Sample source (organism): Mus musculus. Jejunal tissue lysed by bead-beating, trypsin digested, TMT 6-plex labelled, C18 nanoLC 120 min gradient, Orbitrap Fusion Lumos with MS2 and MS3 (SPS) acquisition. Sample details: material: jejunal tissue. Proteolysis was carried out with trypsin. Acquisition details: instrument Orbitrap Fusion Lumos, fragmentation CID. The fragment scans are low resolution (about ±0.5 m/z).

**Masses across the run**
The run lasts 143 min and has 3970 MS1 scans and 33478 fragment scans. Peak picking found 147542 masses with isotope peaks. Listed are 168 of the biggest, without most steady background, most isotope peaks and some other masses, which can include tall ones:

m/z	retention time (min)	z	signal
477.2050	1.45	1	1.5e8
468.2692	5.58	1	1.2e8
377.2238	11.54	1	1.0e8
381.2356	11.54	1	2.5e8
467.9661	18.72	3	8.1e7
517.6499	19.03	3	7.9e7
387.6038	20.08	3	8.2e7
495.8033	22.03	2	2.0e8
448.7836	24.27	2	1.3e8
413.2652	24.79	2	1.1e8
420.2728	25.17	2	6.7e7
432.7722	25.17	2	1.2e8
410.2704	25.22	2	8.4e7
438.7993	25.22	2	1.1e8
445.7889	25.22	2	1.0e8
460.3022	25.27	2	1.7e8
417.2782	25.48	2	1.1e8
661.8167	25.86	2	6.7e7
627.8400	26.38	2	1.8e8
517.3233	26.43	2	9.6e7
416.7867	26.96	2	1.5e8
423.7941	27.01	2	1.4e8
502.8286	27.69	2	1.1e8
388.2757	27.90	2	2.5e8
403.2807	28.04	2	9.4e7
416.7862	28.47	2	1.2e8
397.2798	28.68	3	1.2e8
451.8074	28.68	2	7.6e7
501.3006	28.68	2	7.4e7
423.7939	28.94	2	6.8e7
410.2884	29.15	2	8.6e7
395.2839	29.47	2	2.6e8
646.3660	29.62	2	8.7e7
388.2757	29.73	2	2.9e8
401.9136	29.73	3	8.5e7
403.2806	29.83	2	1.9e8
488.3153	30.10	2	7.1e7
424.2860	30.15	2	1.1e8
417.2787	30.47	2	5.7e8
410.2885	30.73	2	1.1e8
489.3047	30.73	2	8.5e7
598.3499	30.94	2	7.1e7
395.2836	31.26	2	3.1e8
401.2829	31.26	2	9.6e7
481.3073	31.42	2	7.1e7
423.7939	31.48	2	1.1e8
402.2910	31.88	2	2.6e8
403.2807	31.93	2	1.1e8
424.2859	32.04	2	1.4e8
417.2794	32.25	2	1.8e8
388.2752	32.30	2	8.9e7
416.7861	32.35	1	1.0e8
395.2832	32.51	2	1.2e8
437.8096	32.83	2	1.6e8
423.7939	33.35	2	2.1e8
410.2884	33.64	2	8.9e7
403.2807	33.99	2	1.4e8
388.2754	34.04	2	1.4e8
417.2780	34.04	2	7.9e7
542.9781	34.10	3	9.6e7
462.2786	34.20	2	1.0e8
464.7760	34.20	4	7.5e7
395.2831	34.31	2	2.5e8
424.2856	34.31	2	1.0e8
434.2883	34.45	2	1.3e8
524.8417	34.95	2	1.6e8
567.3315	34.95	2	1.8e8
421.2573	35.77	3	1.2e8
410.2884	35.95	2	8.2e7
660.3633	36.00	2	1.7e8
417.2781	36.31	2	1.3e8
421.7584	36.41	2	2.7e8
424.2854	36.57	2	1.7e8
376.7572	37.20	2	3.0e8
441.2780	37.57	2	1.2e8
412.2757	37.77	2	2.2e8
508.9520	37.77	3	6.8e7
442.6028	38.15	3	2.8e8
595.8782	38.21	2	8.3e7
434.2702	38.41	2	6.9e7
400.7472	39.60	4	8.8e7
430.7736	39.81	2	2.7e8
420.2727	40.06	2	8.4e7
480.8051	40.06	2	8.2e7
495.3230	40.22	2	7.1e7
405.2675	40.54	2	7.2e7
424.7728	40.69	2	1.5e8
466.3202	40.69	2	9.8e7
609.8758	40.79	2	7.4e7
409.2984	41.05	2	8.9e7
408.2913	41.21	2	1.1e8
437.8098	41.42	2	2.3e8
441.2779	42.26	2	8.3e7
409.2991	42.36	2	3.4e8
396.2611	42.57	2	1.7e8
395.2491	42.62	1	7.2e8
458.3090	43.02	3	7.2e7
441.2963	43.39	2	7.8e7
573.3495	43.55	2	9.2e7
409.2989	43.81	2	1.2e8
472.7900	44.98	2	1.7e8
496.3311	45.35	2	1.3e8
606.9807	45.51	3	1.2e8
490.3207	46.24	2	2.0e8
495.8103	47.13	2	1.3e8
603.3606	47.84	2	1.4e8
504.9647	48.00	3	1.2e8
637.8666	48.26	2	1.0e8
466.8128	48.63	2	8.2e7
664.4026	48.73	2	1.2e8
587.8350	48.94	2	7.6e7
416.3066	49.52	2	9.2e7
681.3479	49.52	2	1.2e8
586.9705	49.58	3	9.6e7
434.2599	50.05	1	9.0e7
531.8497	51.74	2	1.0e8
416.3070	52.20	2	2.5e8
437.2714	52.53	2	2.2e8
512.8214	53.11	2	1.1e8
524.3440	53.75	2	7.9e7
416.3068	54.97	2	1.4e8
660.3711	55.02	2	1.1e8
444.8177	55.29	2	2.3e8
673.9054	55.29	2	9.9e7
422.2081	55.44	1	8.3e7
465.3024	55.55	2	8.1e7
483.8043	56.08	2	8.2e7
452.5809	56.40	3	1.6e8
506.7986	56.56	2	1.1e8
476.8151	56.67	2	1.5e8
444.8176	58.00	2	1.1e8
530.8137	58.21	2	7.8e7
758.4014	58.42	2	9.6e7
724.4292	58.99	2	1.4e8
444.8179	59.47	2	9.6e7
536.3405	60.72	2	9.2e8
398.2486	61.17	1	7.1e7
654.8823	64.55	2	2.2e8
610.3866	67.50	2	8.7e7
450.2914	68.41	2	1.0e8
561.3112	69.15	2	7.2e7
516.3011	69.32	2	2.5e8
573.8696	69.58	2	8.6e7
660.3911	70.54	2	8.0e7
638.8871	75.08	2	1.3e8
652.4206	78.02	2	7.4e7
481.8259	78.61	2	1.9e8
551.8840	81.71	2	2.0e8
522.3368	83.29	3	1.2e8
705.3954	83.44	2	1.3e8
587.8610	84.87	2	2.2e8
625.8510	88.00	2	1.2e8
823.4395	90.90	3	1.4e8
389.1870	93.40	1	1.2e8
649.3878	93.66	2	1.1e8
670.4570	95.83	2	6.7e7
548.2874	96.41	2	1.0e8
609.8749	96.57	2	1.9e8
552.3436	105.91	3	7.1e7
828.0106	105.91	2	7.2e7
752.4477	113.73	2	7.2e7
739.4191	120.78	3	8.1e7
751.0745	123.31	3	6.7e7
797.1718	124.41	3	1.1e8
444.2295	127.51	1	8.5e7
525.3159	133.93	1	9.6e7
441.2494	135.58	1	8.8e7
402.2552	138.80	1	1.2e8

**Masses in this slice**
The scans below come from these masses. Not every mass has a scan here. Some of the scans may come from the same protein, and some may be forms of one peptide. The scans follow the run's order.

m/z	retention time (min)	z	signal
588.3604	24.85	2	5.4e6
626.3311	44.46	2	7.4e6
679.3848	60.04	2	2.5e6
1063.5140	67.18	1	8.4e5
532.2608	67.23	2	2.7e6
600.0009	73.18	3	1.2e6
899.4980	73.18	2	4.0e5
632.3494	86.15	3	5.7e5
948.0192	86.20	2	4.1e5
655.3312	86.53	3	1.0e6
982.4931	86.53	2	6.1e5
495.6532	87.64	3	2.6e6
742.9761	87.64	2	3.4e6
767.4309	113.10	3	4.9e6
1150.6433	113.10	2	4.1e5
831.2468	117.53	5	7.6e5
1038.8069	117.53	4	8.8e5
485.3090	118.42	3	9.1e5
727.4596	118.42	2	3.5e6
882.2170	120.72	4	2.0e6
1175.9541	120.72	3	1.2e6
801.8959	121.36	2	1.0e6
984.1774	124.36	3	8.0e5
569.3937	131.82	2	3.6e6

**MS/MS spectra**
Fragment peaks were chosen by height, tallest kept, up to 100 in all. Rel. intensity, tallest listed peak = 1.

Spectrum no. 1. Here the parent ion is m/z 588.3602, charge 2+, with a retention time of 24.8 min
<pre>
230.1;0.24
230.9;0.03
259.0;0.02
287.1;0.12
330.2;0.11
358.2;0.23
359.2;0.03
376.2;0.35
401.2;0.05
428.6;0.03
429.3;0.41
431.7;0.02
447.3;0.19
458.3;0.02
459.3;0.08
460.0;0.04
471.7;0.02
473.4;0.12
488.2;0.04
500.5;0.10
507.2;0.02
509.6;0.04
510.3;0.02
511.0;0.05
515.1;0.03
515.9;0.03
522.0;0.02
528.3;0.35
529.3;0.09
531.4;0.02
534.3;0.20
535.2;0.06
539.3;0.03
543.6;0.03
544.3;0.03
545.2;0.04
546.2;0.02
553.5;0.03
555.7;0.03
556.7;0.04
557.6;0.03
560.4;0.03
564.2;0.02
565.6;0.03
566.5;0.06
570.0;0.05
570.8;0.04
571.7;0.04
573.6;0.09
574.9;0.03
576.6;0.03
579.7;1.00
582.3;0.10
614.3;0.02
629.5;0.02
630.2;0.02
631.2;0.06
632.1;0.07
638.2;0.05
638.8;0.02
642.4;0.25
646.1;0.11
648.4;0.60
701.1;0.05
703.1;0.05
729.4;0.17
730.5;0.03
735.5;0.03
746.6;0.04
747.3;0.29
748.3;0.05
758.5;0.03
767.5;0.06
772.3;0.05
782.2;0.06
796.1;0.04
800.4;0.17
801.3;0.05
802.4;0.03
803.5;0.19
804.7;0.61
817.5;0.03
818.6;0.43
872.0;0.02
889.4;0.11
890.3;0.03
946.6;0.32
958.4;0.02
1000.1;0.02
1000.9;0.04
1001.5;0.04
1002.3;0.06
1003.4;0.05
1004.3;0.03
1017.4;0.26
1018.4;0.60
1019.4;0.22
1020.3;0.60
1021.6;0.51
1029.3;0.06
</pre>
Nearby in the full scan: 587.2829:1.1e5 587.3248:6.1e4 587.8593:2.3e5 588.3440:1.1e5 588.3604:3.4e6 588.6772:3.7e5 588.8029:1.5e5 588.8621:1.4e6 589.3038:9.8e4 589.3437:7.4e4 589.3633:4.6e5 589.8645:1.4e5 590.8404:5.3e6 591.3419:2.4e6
Identified fragments:
376.2	y1
447.3	y2
534.3	y3
648.4	y4
747.3	y5
818.6	y6
889.4	y7
287.1	b1
358.2	b2
528.3	b4
642.4	b5
729.4	b6
800.4	b7
510.3	b4-H2O
330.2	a2
401.2	a3
429.3	b3 or y2-H2O
579.7	precursor-H2O(2+)
529.3	b4 M+1
535.2	y3 M+1
748.3	y5 M+1
801.3	b7 M+1
890.3	y7 M+1
Best candidate: [+229.1629]-GAAVNSAK[+229.1629] (almost certain)
Source protein: Alcohol dehydrogenase 6A (class V) (Adh6a, E9Q5Z6)

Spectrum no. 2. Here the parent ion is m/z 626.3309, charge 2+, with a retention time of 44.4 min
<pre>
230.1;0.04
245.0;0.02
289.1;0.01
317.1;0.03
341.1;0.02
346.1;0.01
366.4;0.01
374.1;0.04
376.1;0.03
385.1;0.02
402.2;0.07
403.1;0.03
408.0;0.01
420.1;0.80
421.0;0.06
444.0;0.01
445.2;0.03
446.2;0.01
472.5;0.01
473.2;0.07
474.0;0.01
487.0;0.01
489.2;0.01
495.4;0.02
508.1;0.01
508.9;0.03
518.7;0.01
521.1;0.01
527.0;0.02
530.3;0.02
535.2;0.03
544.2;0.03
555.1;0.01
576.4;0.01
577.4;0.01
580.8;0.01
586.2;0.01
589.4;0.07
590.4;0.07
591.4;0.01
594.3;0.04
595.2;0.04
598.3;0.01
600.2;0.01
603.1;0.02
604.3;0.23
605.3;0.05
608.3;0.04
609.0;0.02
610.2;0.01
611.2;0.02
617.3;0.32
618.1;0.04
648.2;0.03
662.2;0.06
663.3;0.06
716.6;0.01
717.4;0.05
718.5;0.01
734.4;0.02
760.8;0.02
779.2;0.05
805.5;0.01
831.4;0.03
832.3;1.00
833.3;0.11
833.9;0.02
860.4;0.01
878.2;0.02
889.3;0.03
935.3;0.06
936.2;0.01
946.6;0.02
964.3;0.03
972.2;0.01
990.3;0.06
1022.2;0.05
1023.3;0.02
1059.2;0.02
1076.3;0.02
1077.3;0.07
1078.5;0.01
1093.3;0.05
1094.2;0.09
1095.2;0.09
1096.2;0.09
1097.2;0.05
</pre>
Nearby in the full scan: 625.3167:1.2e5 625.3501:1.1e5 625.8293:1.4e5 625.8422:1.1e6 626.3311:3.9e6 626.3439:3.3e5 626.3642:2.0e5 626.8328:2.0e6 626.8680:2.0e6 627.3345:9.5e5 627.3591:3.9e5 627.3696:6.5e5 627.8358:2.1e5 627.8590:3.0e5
Identified fragments:
420.1	y4
535.2	y5
648.2	y6
779.2	y7
935.3	y9
317.1	b1
374.1	b2
473.2	b3
604.3	b4
717.4	b5
832.3	b6
889.3	b7
990.3	b8
1077.3	b9
245.0	y2-NH3
445.2	a3
617.3	precursor-H2O(2+)
421.0	y4 M+1
474.0	b3 M+1
605.3	b4 M+1
718.5	b5 M+1
833.3	b6 M+1
936.2	y9 M+1
1078.5	b9 M+1
Best candidate: [+229.1629]-SGVMLDGTSR (almost certain)
Source protein: Alcohol dehydrogenase 6A (class V) (Adh6a, E9Q5Z6)

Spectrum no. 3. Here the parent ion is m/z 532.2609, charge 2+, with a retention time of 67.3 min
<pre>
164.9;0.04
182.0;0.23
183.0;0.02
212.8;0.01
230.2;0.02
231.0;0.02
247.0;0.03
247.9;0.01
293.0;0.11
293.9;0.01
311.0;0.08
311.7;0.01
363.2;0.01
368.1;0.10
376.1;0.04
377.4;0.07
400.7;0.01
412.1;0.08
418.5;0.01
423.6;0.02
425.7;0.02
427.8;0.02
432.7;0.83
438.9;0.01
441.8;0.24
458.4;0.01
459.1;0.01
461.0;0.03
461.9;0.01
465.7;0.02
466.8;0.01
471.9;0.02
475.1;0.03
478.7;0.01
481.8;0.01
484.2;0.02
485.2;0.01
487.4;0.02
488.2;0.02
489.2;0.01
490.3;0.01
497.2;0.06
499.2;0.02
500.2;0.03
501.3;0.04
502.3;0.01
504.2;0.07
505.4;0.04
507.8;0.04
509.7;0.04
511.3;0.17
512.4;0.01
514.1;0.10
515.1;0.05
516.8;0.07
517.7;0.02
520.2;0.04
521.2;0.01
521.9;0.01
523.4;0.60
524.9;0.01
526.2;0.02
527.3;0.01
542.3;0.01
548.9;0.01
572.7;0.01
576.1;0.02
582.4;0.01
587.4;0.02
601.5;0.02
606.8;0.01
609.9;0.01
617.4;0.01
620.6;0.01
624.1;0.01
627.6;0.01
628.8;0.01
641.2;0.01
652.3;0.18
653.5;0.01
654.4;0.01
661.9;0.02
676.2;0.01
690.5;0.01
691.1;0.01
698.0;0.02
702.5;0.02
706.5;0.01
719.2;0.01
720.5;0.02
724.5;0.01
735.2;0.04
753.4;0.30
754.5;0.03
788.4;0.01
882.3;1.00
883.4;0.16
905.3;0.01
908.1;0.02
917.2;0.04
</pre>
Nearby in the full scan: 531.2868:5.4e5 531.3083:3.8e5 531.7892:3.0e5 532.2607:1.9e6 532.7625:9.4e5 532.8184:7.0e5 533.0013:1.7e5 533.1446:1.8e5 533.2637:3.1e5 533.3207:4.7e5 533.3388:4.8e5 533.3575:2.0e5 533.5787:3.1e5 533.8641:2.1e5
Identified fragments:
182.0	y1
311.0	y2
412.1	y3
652.3	b4
753.4	b5
882.3	b6
293.0	y2-H2O
735.2	b5-H2O
523.4	precursor-H2O(2+)
653.5	b4 M+1
754.5	b5 M+1
883.4	b6 M+1
Best candidate: [+229.1629]-TSSFTEY (highly likely)
Source protein: Alcohol dehydrogenase 6A (class V) (Adh6a, E9Q5Z6)

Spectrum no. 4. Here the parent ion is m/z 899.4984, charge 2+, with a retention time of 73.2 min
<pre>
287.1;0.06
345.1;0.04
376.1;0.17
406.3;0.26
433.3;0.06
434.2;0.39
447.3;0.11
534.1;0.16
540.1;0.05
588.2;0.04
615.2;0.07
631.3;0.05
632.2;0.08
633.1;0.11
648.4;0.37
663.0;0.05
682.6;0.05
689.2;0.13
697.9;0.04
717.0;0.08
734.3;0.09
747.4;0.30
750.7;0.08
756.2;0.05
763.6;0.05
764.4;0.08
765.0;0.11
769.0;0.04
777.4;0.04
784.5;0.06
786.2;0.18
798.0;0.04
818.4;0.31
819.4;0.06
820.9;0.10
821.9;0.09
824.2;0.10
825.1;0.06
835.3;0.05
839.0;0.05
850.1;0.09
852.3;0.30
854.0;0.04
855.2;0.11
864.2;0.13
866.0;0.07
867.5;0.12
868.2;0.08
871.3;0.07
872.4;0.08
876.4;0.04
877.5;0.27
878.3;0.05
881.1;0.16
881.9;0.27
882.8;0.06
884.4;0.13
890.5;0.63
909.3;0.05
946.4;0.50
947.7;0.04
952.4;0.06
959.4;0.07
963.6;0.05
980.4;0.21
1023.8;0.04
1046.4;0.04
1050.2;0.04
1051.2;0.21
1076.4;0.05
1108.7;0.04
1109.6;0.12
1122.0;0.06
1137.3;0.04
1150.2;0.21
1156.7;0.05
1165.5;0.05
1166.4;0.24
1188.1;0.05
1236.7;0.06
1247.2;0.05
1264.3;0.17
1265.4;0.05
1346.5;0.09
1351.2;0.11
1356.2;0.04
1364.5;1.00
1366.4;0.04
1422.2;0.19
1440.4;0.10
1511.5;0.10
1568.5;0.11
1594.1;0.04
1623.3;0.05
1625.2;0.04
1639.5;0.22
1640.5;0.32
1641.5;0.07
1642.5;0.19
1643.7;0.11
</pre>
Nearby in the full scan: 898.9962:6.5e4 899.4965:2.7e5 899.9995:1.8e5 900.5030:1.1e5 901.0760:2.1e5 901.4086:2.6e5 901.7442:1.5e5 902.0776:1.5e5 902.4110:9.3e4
Relative to scan 1, this peptide measures about 622.28 Da heavier. Shared peaks include scan 1's b1, y1, y2, y3, y4, y5 and y6. Moved by the same mass: that scan's b2 to 980.4 (b8 here), b4 to 1150.2 (b10 here), b5 to 1264.3 (b11 here), y7 to 1511.5 (y13 here).
Identified fragments:
376.1	y1
447.3	y2
534.1	y3
648.4	y4
747.4	y5
818.4	y6
946.4	y8
1109.6	y9
1166.4	y10
1364.5	y12
1511.5	y13
756.2	y13(2+)
287.1	b1
434.2	b2
632.2	b4
689.2	b5
852.3	b6
909.3	b7
980.4	b8
1051.2	b9
1150.2	b10
1264.3	b11
631.3	y4-NH3
871.3	y7-H2O
872.4	y7-NH3
1346.5	y12-H2O
406.3	a2
824.2	a6
952.4	a8
890.5	precursor-H2O(2+)
819.4	y6 M+1
1265.4	b11 M+1
Best candidate: [+229.1629]-GFPTGYGAAVNSAK[+229.1629] (almost certain)
Source protein: Alcohol dehydrogenase 6A (class V) (Adh6a, E9Q5Z6)

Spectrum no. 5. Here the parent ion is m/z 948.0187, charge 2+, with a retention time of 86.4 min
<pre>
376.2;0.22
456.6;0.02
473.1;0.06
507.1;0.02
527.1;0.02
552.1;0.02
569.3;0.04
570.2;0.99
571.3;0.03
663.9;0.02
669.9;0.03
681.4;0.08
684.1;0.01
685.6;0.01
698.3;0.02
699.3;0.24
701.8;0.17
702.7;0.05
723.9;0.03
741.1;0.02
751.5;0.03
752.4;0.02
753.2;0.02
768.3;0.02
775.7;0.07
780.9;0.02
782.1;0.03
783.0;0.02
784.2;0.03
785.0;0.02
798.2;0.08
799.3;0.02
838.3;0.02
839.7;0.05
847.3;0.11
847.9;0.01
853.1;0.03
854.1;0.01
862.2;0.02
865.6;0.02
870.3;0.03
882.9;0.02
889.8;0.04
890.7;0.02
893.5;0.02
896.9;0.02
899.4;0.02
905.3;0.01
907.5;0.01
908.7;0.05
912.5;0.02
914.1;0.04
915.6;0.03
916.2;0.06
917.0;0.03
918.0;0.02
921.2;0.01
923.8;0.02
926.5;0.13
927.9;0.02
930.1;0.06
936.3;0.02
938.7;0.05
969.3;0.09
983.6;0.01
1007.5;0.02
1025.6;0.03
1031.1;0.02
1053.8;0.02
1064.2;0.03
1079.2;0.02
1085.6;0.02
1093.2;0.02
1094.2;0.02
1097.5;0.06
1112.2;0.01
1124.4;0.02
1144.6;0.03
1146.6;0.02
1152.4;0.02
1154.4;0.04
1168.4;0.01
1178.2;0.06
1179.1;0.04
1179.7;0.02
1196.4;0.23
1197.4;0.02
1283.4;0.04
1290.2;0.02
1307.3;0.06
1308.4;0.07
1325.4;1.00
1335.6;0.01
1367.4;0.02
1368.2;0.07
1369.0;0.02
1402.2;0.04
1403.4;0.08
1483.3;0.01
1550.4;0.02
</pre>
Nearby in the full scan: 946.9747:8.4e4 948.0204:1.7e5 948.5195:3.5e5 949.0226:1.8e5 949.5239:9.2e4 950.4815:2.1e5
Identified fragments:
376.2	y1
473.1	y2
570.2	y3
699.3	y4
798.2	y5
926.5	y6
1154.4	y8
1283.4	y9
847.3	y13(2+)
741.1	b7
870.3	b8
969.3	b9
1097.5	b10
1196.4	b11
1325.4	b12
681.4	y4-H2O
853.1	b8-NH3
1308.4	b12-NH3
571.3	y3 M+1
799.3	y5 M+1
854.1	b8-NH3 M+1
1197.4	b11 M+1
Best candidate: NSPLSIEEVQVEPPK[+229.1629] (almost certain)
Source protein: Alcohol dehydrogenase 6A (class V) (Adh6a, E9Q5Z6)

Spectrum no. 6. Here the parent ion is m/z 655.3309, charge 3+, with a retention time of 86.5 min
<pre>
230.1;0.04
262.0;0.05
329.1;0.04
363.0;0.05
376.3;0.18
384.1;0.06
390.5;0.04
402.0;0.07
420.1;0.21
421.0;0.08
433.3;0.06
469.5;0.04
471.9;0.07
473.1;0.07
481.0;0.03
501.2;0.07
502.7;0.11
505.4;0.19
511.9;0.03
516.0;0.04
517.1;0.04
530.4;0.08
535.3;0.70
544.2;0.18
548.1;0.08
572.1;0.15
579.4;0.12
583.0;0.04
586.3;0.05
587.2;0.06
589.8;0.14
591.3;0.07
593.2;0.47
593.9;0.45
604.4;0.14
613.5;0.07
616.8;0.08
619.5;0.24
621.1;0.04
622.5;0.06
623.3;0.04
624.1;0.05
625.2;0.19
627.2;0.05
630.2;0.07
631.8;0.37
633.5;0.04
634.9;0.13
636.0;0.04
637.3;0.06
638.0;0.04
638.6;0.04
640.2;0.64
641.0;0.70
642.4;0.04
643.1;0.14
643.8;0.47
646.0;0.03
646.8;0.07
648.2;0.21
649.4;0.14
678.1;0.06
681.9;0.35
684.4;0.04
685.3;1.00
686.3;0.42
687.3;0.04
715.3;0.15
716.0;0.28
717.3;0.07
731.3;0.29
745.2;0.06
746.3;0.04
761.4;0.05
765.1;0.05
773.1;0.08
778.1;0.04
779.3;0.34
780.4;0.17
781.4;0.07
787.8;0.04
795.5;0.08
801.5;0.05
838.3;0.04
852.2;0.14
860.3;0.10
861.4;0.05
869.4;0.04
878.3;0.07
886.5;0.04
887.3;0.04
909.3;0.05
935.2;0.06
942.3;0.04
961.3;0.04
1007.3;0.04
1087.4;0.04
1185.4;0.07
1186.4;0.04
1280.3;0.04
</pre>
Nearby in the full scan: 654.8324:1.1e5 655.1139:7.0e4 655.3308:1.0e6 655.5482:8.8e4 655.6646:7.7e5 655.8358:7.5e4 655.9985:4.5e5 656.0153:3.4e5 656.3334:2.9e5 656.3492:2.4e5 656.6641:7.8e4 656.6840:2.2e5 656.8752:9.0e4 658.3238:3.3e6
Relative to scan 2, this peptide measures about 712.32 Da heavier. The peaks in common include scan 2's y4, y5, y6 and y7.
Identified fragments:
262.0	y2
363.0	y3
420.1	y4
535.3	y5
648.2	y6
779.3	y7
878.3	y8
511.9	y10(2+)
640.2	y12(2+)
473.1	b2
572.1	b3
685.3	b4
593.2	b9(2+)
715.3	b11(2+)
852.2	b14(2+)
630.2	y6-H2O
860.3	y8-H2O
502.7	y10-H2O(2+)
544.2	b8(2+) or a3
686.3	b4 M+1
780.4	y7 M+1
861.4	y8-H2O M+1
Best candidate: [+229.1629]-QDVLPC[+57.0215]SGVMLDGTSR (almost certain)
Source protein: Alcohol dehydrogenase 6A (class V) (Adh6a, E9Q5Z6)

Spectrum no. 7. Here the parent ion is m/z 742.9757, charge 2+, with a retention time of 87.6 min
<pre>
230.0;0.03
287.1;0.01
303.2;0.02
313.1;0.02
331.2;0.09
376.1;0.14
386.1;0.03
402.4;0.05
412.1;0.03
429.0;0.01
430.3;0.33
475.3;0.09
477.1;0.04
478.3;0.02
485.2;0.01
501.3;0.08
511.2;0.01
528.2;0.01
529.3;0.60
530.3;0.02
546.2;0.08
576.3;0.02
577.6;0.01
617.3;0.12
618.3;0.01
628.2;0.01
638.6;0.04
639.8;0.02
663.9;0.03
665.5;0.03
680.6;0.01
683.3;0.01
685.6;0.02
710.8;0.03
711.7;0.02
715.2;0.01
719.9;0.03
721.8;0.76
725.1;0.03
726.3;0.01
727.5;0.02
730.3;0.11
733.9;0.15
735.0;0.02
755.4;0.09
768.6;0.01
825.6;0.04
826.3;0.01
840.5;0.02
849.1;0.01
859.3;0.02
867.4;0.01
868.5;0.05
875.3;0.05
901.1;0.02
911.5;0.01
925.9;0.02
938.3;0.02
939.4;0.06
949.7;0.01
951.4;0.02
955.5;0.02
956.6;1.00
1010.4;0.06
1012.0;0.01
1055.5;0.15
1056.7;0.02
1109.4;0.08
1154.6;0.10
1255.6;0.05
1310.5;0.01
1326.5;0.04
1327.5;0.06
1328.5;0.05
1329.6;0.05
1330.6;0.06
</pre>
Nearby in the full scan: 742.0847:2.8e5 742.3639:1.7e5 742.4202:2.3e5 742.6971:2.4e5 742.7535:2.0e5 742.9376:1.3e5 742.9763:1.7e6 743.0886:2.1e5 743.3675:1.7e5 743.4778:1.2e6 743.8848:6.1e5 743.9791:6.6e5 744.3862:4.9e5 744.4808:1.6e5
Identified fragments:
376.1	y1
475.3	y2
546.2	y3
617.3	y4
730.3	y5
859.3	y6
956.6	y7
1055.5	y8
1154.6	y9
331.2	b1
430.3	b2
529.3	b3
755.4	b5
868.5	b6
1010.4	b8
1109.4	b9
412.1	b2-H2O
402.4	a2
501.3	a3
733.9	precursor-H2O(2+)
530.3	b3 M+1
618.3	y4 M+1
1056.7	y8 M+1
Best candidate: [+229.1629]-TVVPEIAAVK[+229.1629] (almost certain)
Source protein: Alcohol dehydrogenase 6A (class V) (Adh6a, E9Q5Z6)

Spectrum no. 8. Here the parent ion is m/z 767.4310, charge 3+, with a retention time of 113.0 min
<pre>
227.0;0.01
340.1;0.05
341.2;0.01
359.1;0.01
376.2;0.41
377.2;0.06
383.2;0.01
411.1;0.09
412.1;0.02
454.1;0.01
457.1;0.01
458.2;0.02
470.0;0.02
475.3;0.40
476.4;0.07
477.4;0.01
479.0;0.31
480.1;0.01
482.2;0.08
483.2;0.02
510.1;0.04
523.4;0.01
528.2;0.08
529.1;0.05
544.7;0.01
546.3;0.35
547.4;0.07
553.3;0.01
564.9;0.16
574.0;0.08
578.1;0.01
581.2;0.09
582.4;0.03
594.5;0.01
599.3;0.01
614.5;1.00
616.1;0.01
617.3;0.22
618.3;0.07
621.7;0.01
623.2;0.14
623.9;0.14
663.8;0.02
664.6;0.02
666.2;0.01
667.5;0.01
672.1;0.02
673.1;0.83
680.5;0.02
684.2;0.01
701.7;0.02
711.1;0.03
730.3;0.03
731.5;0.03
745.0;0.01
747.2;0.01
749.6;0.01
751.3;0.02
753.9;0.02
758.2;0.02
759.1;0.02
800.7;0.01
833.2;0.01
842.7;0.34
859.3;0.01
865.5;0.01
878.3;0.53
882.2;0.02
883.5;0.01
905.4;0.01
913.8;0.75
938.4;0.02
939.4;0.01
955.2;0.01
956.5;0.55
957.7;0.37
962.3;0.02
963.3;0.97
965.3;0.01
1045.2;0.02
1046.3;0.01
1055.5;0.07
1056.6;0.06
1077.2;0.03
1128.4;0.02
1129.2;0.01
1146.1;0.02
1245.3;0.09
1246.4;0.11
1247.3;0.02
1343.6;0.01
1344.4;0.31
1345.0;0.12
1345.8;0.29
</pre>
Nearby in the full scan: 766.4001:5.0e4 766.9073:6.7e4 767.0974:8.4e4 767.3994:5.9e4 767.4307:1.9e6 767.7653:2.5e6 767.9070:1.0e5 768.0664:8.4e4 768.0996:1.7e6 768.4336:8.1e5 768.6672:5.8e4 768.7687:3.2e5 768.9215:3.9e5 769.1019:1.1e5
Relative to scan 7, the neutral mass is about 815.33 Da heavier. The peaks in common include scan 7's y1, y2, y3, y4, y5, y7 and y8. Shifted by that mass: that scan's b2 to 1245.3 (b9 here).
Identified fragments:
376.2	y1
475.3	y2
546.3	y3
617.3	y4
730.3	y5
956.5	y7
479.0	y7(2+)
1055.5	y8
882.2	b6
574.0	b8(2+)
1245.3	b9
623.2	b9(2+)
673.1	b10(2+)
842.7	b13(2+)
878.3	b14(2+)
913.8	b15(2+)
963.3	b16(2+)
458.2	y2-NH3
564.9	b8-H2O(2+)
614.5	b9-H2O(2+)
663.8	b10-H2O(2+)
528.2	y8(2+) or y3-H2O
377.2	y1 M+1
476.4	y2 M+1
547.4	y3 M+1
618.3	y4 M+1
1056.6	y8 M+1
Best candidate: [+229.1629]-TSSFTEYTVVPEIAAVK[+229.1629] (almost certain)
Source protein: Alcohol dehydrogenase 6A (class V) (Adh6a, E9Q5Z6)

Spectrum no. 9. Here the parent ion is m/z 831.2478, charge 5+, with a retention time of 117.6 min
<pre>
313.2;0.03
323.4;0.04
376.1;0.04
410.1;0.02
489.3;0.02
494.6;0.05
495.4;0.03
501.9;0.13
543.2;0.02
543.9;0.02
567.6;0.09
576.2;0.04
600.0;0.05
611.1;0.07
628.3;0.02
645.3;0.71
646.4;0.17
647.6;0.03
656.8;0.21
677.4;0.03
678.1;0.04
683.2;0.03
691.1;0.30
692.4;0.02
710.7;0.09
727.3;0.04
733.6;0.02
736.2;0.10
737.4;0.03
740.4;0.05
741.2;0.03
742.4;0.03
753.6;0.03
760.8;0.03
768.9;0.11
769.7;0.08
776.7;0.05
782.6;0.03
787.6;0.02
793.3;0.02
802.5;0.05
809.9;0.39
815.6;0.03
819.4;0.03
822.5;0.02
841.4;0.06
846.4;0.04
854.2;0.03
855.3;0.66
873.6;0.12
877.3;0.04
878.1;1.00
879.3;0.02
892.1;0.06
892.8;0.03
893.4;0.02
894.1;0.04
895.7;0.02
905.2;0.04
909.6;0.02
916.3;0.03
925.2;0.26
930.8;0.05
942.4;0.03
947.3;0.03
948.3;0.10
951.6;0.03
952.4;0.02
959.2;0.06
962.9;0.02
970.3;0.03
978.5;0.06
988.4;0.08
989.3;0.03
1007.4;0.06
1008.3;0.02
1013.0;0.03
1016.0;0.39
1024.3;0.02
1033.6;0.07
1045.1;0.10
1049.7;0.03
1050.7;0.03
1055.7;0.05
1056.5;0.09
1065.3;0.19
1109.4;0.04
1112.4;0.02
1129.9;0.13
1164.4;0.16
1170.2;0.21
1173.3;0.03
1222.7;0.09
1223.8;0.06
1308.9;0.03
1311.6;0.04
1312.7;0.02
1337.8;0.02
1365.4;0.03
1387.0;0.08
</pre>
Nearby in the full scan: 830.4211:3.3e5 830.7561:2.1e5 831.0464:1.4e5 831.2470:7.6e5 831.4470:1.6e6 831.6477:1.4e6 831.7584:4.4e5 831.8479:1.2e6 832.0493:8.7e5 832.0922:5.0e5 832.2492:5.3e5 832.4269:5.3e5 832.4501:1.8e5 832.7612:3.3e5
Identified fragments:
645.3	y4
501.9	y5(2+)
567.6	y6(2+)
691.1	y8(2+)
768.9	y10(2+)
855.3	y12(2+)
841.4	b6
988.4	b7
1016.0	b18(2+)
1065.3	b19(2+)
1129.9	b20(2+)
1222.7	b22(2+)
1056.5	b19-H2O(2+) or b19-NH3(2+)
646.4	y4 M+1
989.3	b7 M+1
Best candidate: [+229.1629]-GELVVNFPLIPGHEGAGIVESVGDGVC[+57.0215]SMK[+229.1629]PGDK[+229.1629] (almost certain)
Source protein: Alcohol dehydrogenase 6A (class V) (Adh6a, E9Q5Z6)

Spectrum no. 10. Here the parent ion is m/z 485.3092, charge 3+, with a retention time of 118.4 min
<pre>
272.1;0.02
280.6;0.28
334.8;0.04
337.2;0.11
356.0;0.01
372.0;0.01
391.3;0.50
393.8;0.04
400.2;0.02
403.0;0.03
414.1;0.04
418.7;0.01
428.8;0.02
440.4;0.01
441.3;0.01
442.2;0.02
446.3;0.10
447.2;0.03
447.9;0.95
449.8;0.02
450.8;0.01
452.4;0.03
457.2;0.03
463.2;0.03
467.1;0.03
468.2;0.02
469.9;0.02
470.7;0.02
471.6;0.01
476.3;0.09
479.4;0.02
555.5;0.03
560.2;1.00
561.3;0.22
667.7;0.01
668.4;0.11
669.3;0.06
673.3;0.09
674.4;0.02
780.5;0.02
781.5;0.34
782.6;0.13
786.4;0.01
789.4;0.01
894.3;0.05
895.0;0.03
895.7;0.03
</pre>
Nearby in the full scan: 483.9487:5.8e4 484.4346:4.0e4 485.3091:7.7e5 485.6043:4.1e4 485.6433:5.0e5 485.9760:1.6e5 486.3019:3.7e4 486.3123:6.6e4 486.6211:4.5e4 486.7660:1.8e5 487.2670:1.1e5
Identified fragments:
463.2	y3
560.2	y4
280.6	y4(2+)
673.3	y5
337.2	y5(2+)
393.8	y6(2+)
555.5	b3
668.4	b4
781.5	b5
391.3	b5(2+)
447.9	b6(2+)
446.3	y3-NH3
479.4	precursor-H2O(3+)
447.2	y3-NH3 M+1
561.3	y4 M+1
669.3	b4 M+1
674.4	y5 M+1
782.6	b5 M+1
Best candidate: [+229.1629]-VLILIIPQC[+57.0215]R (almost certain)
Source protein: Alcohol dehydrogenase 6A (class V) (Adh6a, E9Q5Z6)

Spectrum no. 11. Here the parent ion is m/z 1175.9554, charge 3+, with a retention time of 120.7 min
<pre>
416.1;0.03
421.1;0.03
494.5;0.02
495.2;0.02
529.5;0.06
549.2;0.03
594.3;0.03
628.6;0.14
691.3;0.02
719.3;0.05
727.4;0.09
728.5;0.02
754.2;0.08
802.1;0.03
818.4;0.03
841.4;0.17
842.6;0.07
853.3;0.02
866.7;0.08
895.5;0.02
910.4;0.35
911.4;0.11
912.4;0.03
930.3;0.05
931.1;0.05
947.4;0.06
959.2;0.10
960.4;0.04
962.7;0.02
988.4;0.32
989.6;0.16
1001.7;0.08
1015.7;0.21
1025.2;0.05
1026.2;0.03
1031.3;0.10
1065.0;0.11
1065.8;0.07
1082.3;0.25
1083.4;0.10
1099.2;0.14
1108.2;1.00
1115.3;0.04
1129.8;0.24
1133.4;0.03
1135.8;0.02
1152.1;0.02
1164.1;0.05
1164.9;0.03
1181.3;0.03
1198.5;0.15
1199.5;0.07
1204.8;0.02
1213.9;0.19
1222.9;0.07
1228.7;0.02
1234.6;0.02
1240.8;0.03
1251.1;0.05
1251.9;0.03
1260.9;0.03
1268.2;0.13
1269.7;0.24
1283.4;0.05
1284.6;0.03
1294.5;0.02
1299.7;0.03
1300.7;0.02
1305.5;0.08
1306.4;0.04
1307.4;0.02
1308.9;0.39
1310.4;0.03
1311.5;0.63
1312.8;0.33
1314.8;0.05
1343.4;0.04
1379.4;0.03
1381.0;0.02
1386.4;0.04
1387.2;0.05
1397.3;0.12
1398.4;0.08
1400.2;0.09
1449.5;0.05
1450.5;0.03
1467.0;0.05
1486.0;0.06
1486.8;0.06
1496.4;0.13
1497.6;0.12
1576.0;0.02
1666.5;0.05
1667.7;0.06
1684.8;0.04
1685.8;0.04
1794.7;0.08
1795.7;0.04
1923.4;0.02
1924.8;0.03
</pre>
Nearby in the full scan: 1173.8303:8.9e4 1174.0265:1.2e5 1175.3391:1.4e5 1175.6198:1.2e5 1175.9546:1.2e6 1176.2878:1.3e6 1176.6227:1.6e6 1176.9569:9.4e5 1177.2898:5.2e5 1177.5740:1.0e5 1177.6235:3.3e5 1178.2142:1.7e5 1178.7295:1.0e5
Against scan 9, the neutral mass is about 626.36 Da lighter. Shared peaks include scan 9's b6, b7, b18(2+), b19(2+) and b20(2+).
Identified fragments:
594.3	y3
754.2	y4
853.3	y5
910.4	y6
1025.2	y7
1082.3	y8
1181.3	y9
1268.2	y10
1397.3	y11
1496.4	y12
1666.5	y14
1794.7	y16
1031.3	y18(2+)
1108.2	y20(2+)
1269.7	y23(2+)
1400.2	y25(2+)
1449.5	y26(2+)
416.1	b2
727.4	b5
841.4	b6
988.4	b7
1198.5	b9
1311.5	b10
930.3	b16(2+)
959.2	b17(2+)
1015.7	b18(2+)
1065.0	b19(2+)
1129.8	b20(2+)
1251.1	b23(2+)
1308.9	b24(2+)
1379.4	y11-H2O
1294.5	b10-NH3
1099.2	y20-H2O(2+) or y20-NH3(2+)
1213.9	b22-H2O(2+) or b22-NH3(2+)
728.5	b5 M+1
842.6	b6 M+1
911.4	y6 M+1
989.6	b7 M+1
1026.2	y7 M+1
1083.4	y8 M+1
1199.5	b9 M+1
1398.4	y11 M+1
1667.7	y14 M+1
1795.7	y16 M+1
Best candidate: [+229.1629]-GELVVNFPLIPGHEGAGIVESVGDGVC[+57.0215]SMK[+229.1629] (almost certain)
Source protein: Alcohol dehydrogenase 6A (class V) (Adh6a, E9Q5Z6)

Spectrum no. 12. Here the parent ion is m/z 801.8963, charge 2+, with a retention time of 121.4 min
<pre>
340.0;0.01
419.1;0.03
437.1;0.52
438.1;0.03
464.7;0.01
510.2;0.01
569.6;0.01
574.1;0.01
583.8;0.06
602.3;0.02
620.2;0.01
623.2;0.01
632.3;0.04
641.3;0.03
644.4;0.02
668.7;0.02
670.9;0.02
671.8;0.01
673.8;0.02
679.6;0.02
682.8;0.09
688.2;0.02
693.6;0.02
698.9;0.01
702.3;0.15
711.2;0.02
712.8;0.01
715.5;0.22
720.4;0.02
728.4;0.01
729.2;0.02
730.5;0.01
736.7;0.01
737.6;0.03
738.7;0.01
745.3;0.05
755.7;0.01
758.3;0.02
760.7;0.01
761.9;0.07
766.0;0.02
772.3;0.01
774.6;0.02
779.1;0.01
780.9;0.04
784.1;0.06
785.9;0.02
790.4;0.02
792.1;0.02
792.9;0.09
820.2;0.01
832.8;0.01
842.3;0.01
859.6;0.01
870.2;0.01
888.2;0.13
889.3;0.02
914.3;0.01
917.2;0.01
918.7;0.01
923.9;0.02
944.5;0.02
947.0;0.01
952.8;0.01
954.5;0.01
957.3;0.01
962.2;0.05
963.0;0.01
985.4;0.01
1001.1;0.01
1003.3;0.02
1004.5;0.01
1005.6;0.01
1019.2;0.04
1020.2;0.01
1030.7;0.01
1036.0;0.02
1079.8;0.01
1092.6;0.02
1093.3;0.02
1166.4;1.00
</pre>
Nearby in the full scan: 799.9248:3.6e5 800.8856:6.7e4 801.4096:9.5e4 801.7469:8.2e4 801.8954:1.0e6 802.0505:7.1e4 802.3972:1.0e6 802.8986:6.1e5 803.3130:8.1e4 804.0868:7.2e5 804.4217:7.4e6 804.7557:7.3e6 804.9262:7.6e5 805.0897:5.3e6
Identified fragments:
437.1	y4
641.3	y6
888.2	y8
602.3	b3
715.5	b4
962.2	b6
1019.2	b7
1166.4	b8
419.1	y4-H2O
792.9	precursor-H2O(2+)
438.1	y4 M+1
889.3	y8 M+1
963.0	b6 M+1
1020.2	b7 M+1
Best candidate: [+229.1629]-VC[+57.0215]LISC[+57.0215]GFPTGY (almost certain)
Source protein: Alcohol dehydrogenase 6A (class V) (Adh6a, E9Q5Z6)

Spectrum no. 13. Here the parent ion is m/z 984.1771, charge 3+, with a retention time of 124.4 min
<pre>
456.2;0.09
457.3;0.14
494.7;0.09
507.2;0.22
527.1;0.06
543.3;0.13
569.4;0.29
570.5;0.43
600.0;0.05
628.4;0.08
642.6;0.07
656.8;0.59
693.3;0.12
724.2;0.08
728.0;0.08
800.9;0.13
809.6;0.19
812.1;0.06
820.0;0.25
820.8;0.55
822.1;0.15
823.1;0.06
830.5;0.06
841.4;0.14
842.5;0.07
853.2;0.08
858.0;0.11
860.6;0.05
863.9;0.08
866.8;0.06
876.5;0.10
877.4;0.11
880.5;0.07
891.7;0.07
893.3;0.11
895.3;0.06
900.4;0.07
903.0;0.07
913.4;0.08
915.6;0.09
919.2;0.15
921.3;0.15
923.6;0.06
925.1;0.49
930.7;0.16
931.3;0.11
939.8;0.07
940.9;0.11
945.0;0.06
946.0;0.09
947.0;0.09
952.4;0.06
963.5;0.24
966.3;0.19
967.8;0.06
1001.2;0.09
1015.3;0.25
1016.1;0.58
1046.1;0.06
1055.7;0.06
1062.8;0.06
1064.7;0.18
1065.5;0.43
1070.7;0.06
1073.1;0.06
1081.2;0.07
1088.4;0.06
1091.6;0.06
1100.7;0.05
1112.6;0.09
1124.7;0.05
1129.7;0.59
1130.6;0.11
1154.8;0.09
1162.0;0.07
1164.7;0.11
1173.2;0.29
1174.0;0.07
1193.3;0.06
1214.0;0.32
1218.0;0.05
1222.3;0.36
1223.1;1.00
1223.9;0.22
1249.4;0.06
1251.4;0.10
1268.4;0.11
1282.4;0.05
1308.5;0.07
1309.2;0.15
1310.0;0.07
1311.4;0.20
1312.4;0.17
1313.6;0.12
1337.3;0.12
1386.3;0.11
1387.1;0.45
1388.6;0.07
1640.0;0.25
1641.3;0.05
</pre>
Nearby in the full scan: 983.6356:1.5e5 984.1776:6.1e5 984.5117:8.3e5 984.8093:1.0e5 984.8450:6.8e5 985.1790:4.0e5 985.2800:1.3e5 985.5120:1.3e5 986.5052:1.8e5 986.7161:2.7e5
Relative to scan 11, this peptide measures about 575.33 Da lighter. Shared peaks include scan 11's b6, b16(2+), b20(2+) and b23(2+). Moved by the same mass: scan 11's y8 to 507.2 (y5 here), y10 to 693.3 (y7 here), y11 to 822.1 (y8 here), y12 to 921.3 (y9 here), y14 to 1091.6 (y11 here).
Identified fragments:
507.2	y5
693.3	y7
822.1	y8
921.3	y9
1091.6	y11
820.8	y17(2+)
1055.7	y21(2+)
1112.6	y22(2+)
1268.4	y25(2+)
628.4	b4
841.4	b6
866.8	b14(2+)
895.3	b15(2+)
930.7	b16(2+)
1065.5	b19(2+)
1129.7	b20(2+)
1173.2	b21(2+)
1223.1	b22(2+)
1251.4	b23(2+)
1337.3	b25(2+)
1387.1	b26(2+)
1214.0	b22-H2O(2+)
823.1	y8 M+1
842.5	b6 M+1
Best candidate: [+229.1629]-GELVVNFPLIPGHEGAGIVESVGDGVC[+57.0215] (almost certain)
Source protein: Alcohol dehydrogenase 6A (class V) (Adh6a, E9Q5Z6)

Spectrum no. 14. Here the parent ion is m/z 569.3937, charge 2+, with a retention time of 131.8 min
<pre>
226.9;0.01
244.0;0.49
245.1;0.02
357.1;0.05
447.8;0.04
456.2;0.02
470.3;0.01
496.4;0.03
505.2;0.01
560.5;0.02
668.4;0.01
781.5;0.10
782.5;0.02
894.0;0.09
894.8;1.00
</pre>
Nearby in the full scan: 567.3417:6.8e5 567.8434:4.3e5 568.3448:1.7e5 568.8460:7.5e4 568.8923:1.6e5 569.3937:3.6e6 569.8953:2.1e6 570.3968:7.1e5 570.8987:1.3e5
Compared with scan 10, this peptide measures about 316.13 Da lighter. Shared peaks include scan 10's b4 and b5. Shifted by that mass: that scan's y4 to 244.0 (y2 here), y5 to 357.1 (y3 here).
Identified fragments:
244.0	y2
357.1	y3
470.3	y4
668.4	b4
781.5	b5
782.5	b5 M+1
Best candidate: [+229.1629]-VLILIIPQ (highly likely)
Source protein: Alcohol dehydrogenase 6A (class V) (Adh6a, E9Q5Z6)

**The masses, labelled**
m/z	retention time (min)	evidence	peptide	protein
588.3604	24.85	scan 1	[+229.1629]-GAAVNSAK[+229.1629]	Adh6a
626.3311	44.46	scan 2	[+229.1629]-SGVMLDGTSR	Adh6a
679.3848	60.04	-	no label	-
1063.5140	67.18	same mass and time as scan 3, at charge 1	[+229.1629]-TSSFTEY	Adh6a
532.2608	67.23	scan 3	[+229.1629]-TSSFTEY	Adh6a
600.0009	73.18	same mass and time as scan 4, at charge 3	[+229.1629]-GFPTGYGAAVNSAK[+229.1629]	Adh6a
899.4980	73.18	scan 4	[+229.1629]-GFPTGYGAAVNSAK[+229.1629]	Adh6a
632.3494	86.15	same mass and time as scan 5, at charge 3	NSPLSIEEVQVEPPK[+229.1629]	Adh6a
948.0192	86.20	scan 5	NSPLSIEEVQVEPPK[+229.1629]	Adh6a
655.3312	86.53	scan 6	[+229.1629]-QDVLPC[+57.0215]SGVMLDGTSR	Adh6a
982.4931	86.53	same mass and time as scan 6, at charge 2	[+229.1629]-QDVLPC[+57.0215]SGVMLDGTSR	Adh6a
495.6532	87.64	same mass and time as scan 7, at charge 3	[+229.1629]-TVVPEIAAVK[+229.1629]	Adh6a
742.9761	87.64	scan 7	[+229.1629]-TVVPEIAAVK[+229.1629]	Adh6a
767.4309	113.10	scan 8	[+229.1629]-TSSFTEYTVVPEIAAVK[+229.1629]	Adh6a
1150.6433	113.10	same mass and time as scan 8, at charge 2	[+229.1629]-TSSFTEYTVVPEIAAVK[+229.1629]	Adh6a
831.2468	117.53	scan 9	[+229.1629]-GELVVNFPLIPGHEGAGIVESVGDGVC[+57.0215]SMK[+229.1629]PGDK[+229.1629]	Adh6a
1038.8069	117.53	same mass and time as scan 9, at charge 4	[+229.1629]-GELVVNFPLIPGHEGAGIVESVGDGVC[+57.0215]SMK[+229.1629]PGDK[+229.1629]	Adh6a
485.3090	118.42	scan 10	[+229.1629]-VLILIIPQC[+57.0215]R	Adh6a
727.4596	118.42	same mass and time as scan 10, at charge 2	[+229.1629]-VLILIIPQC[+57.0215]R	Adh6a
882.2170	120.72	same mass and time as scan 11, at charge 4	[+229.1629]-GELVVNFPLIPGHEGAGIVESVGDGVC[+57.0215]SMK[+229.1629]	Adh6a
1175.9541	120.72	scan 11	[+229.1629]-GELVVNFPLIPGHEGAGIVESVGDGVC[+57.0215]SMK[+229.1629]	Adh6a
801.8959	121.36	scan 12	[+229.1629]-VC[+57.0215]LISC[+57.0215]GFPTGY	Adh6a
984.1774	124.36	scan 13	[+229.1629]-GELVVNFPLIPGHEGAGIVESVGDGVC[+57.0215]	Adh6a
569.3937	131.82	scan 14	[+229.1629]-VLILIIPQ	Adh6a

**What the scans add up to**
- Scans 1, 2, 3, 4, 5, 6, 7, 8, 9, 10, 11, 12, 13 and 14: 14 peptides of Alcohol dehydrogenase 6A (class V) (Adh6a, E9Q5Z6). These scans cover residues 19-33, 56-99, 115-130, 144-160 and 170-189 of its 375 residues.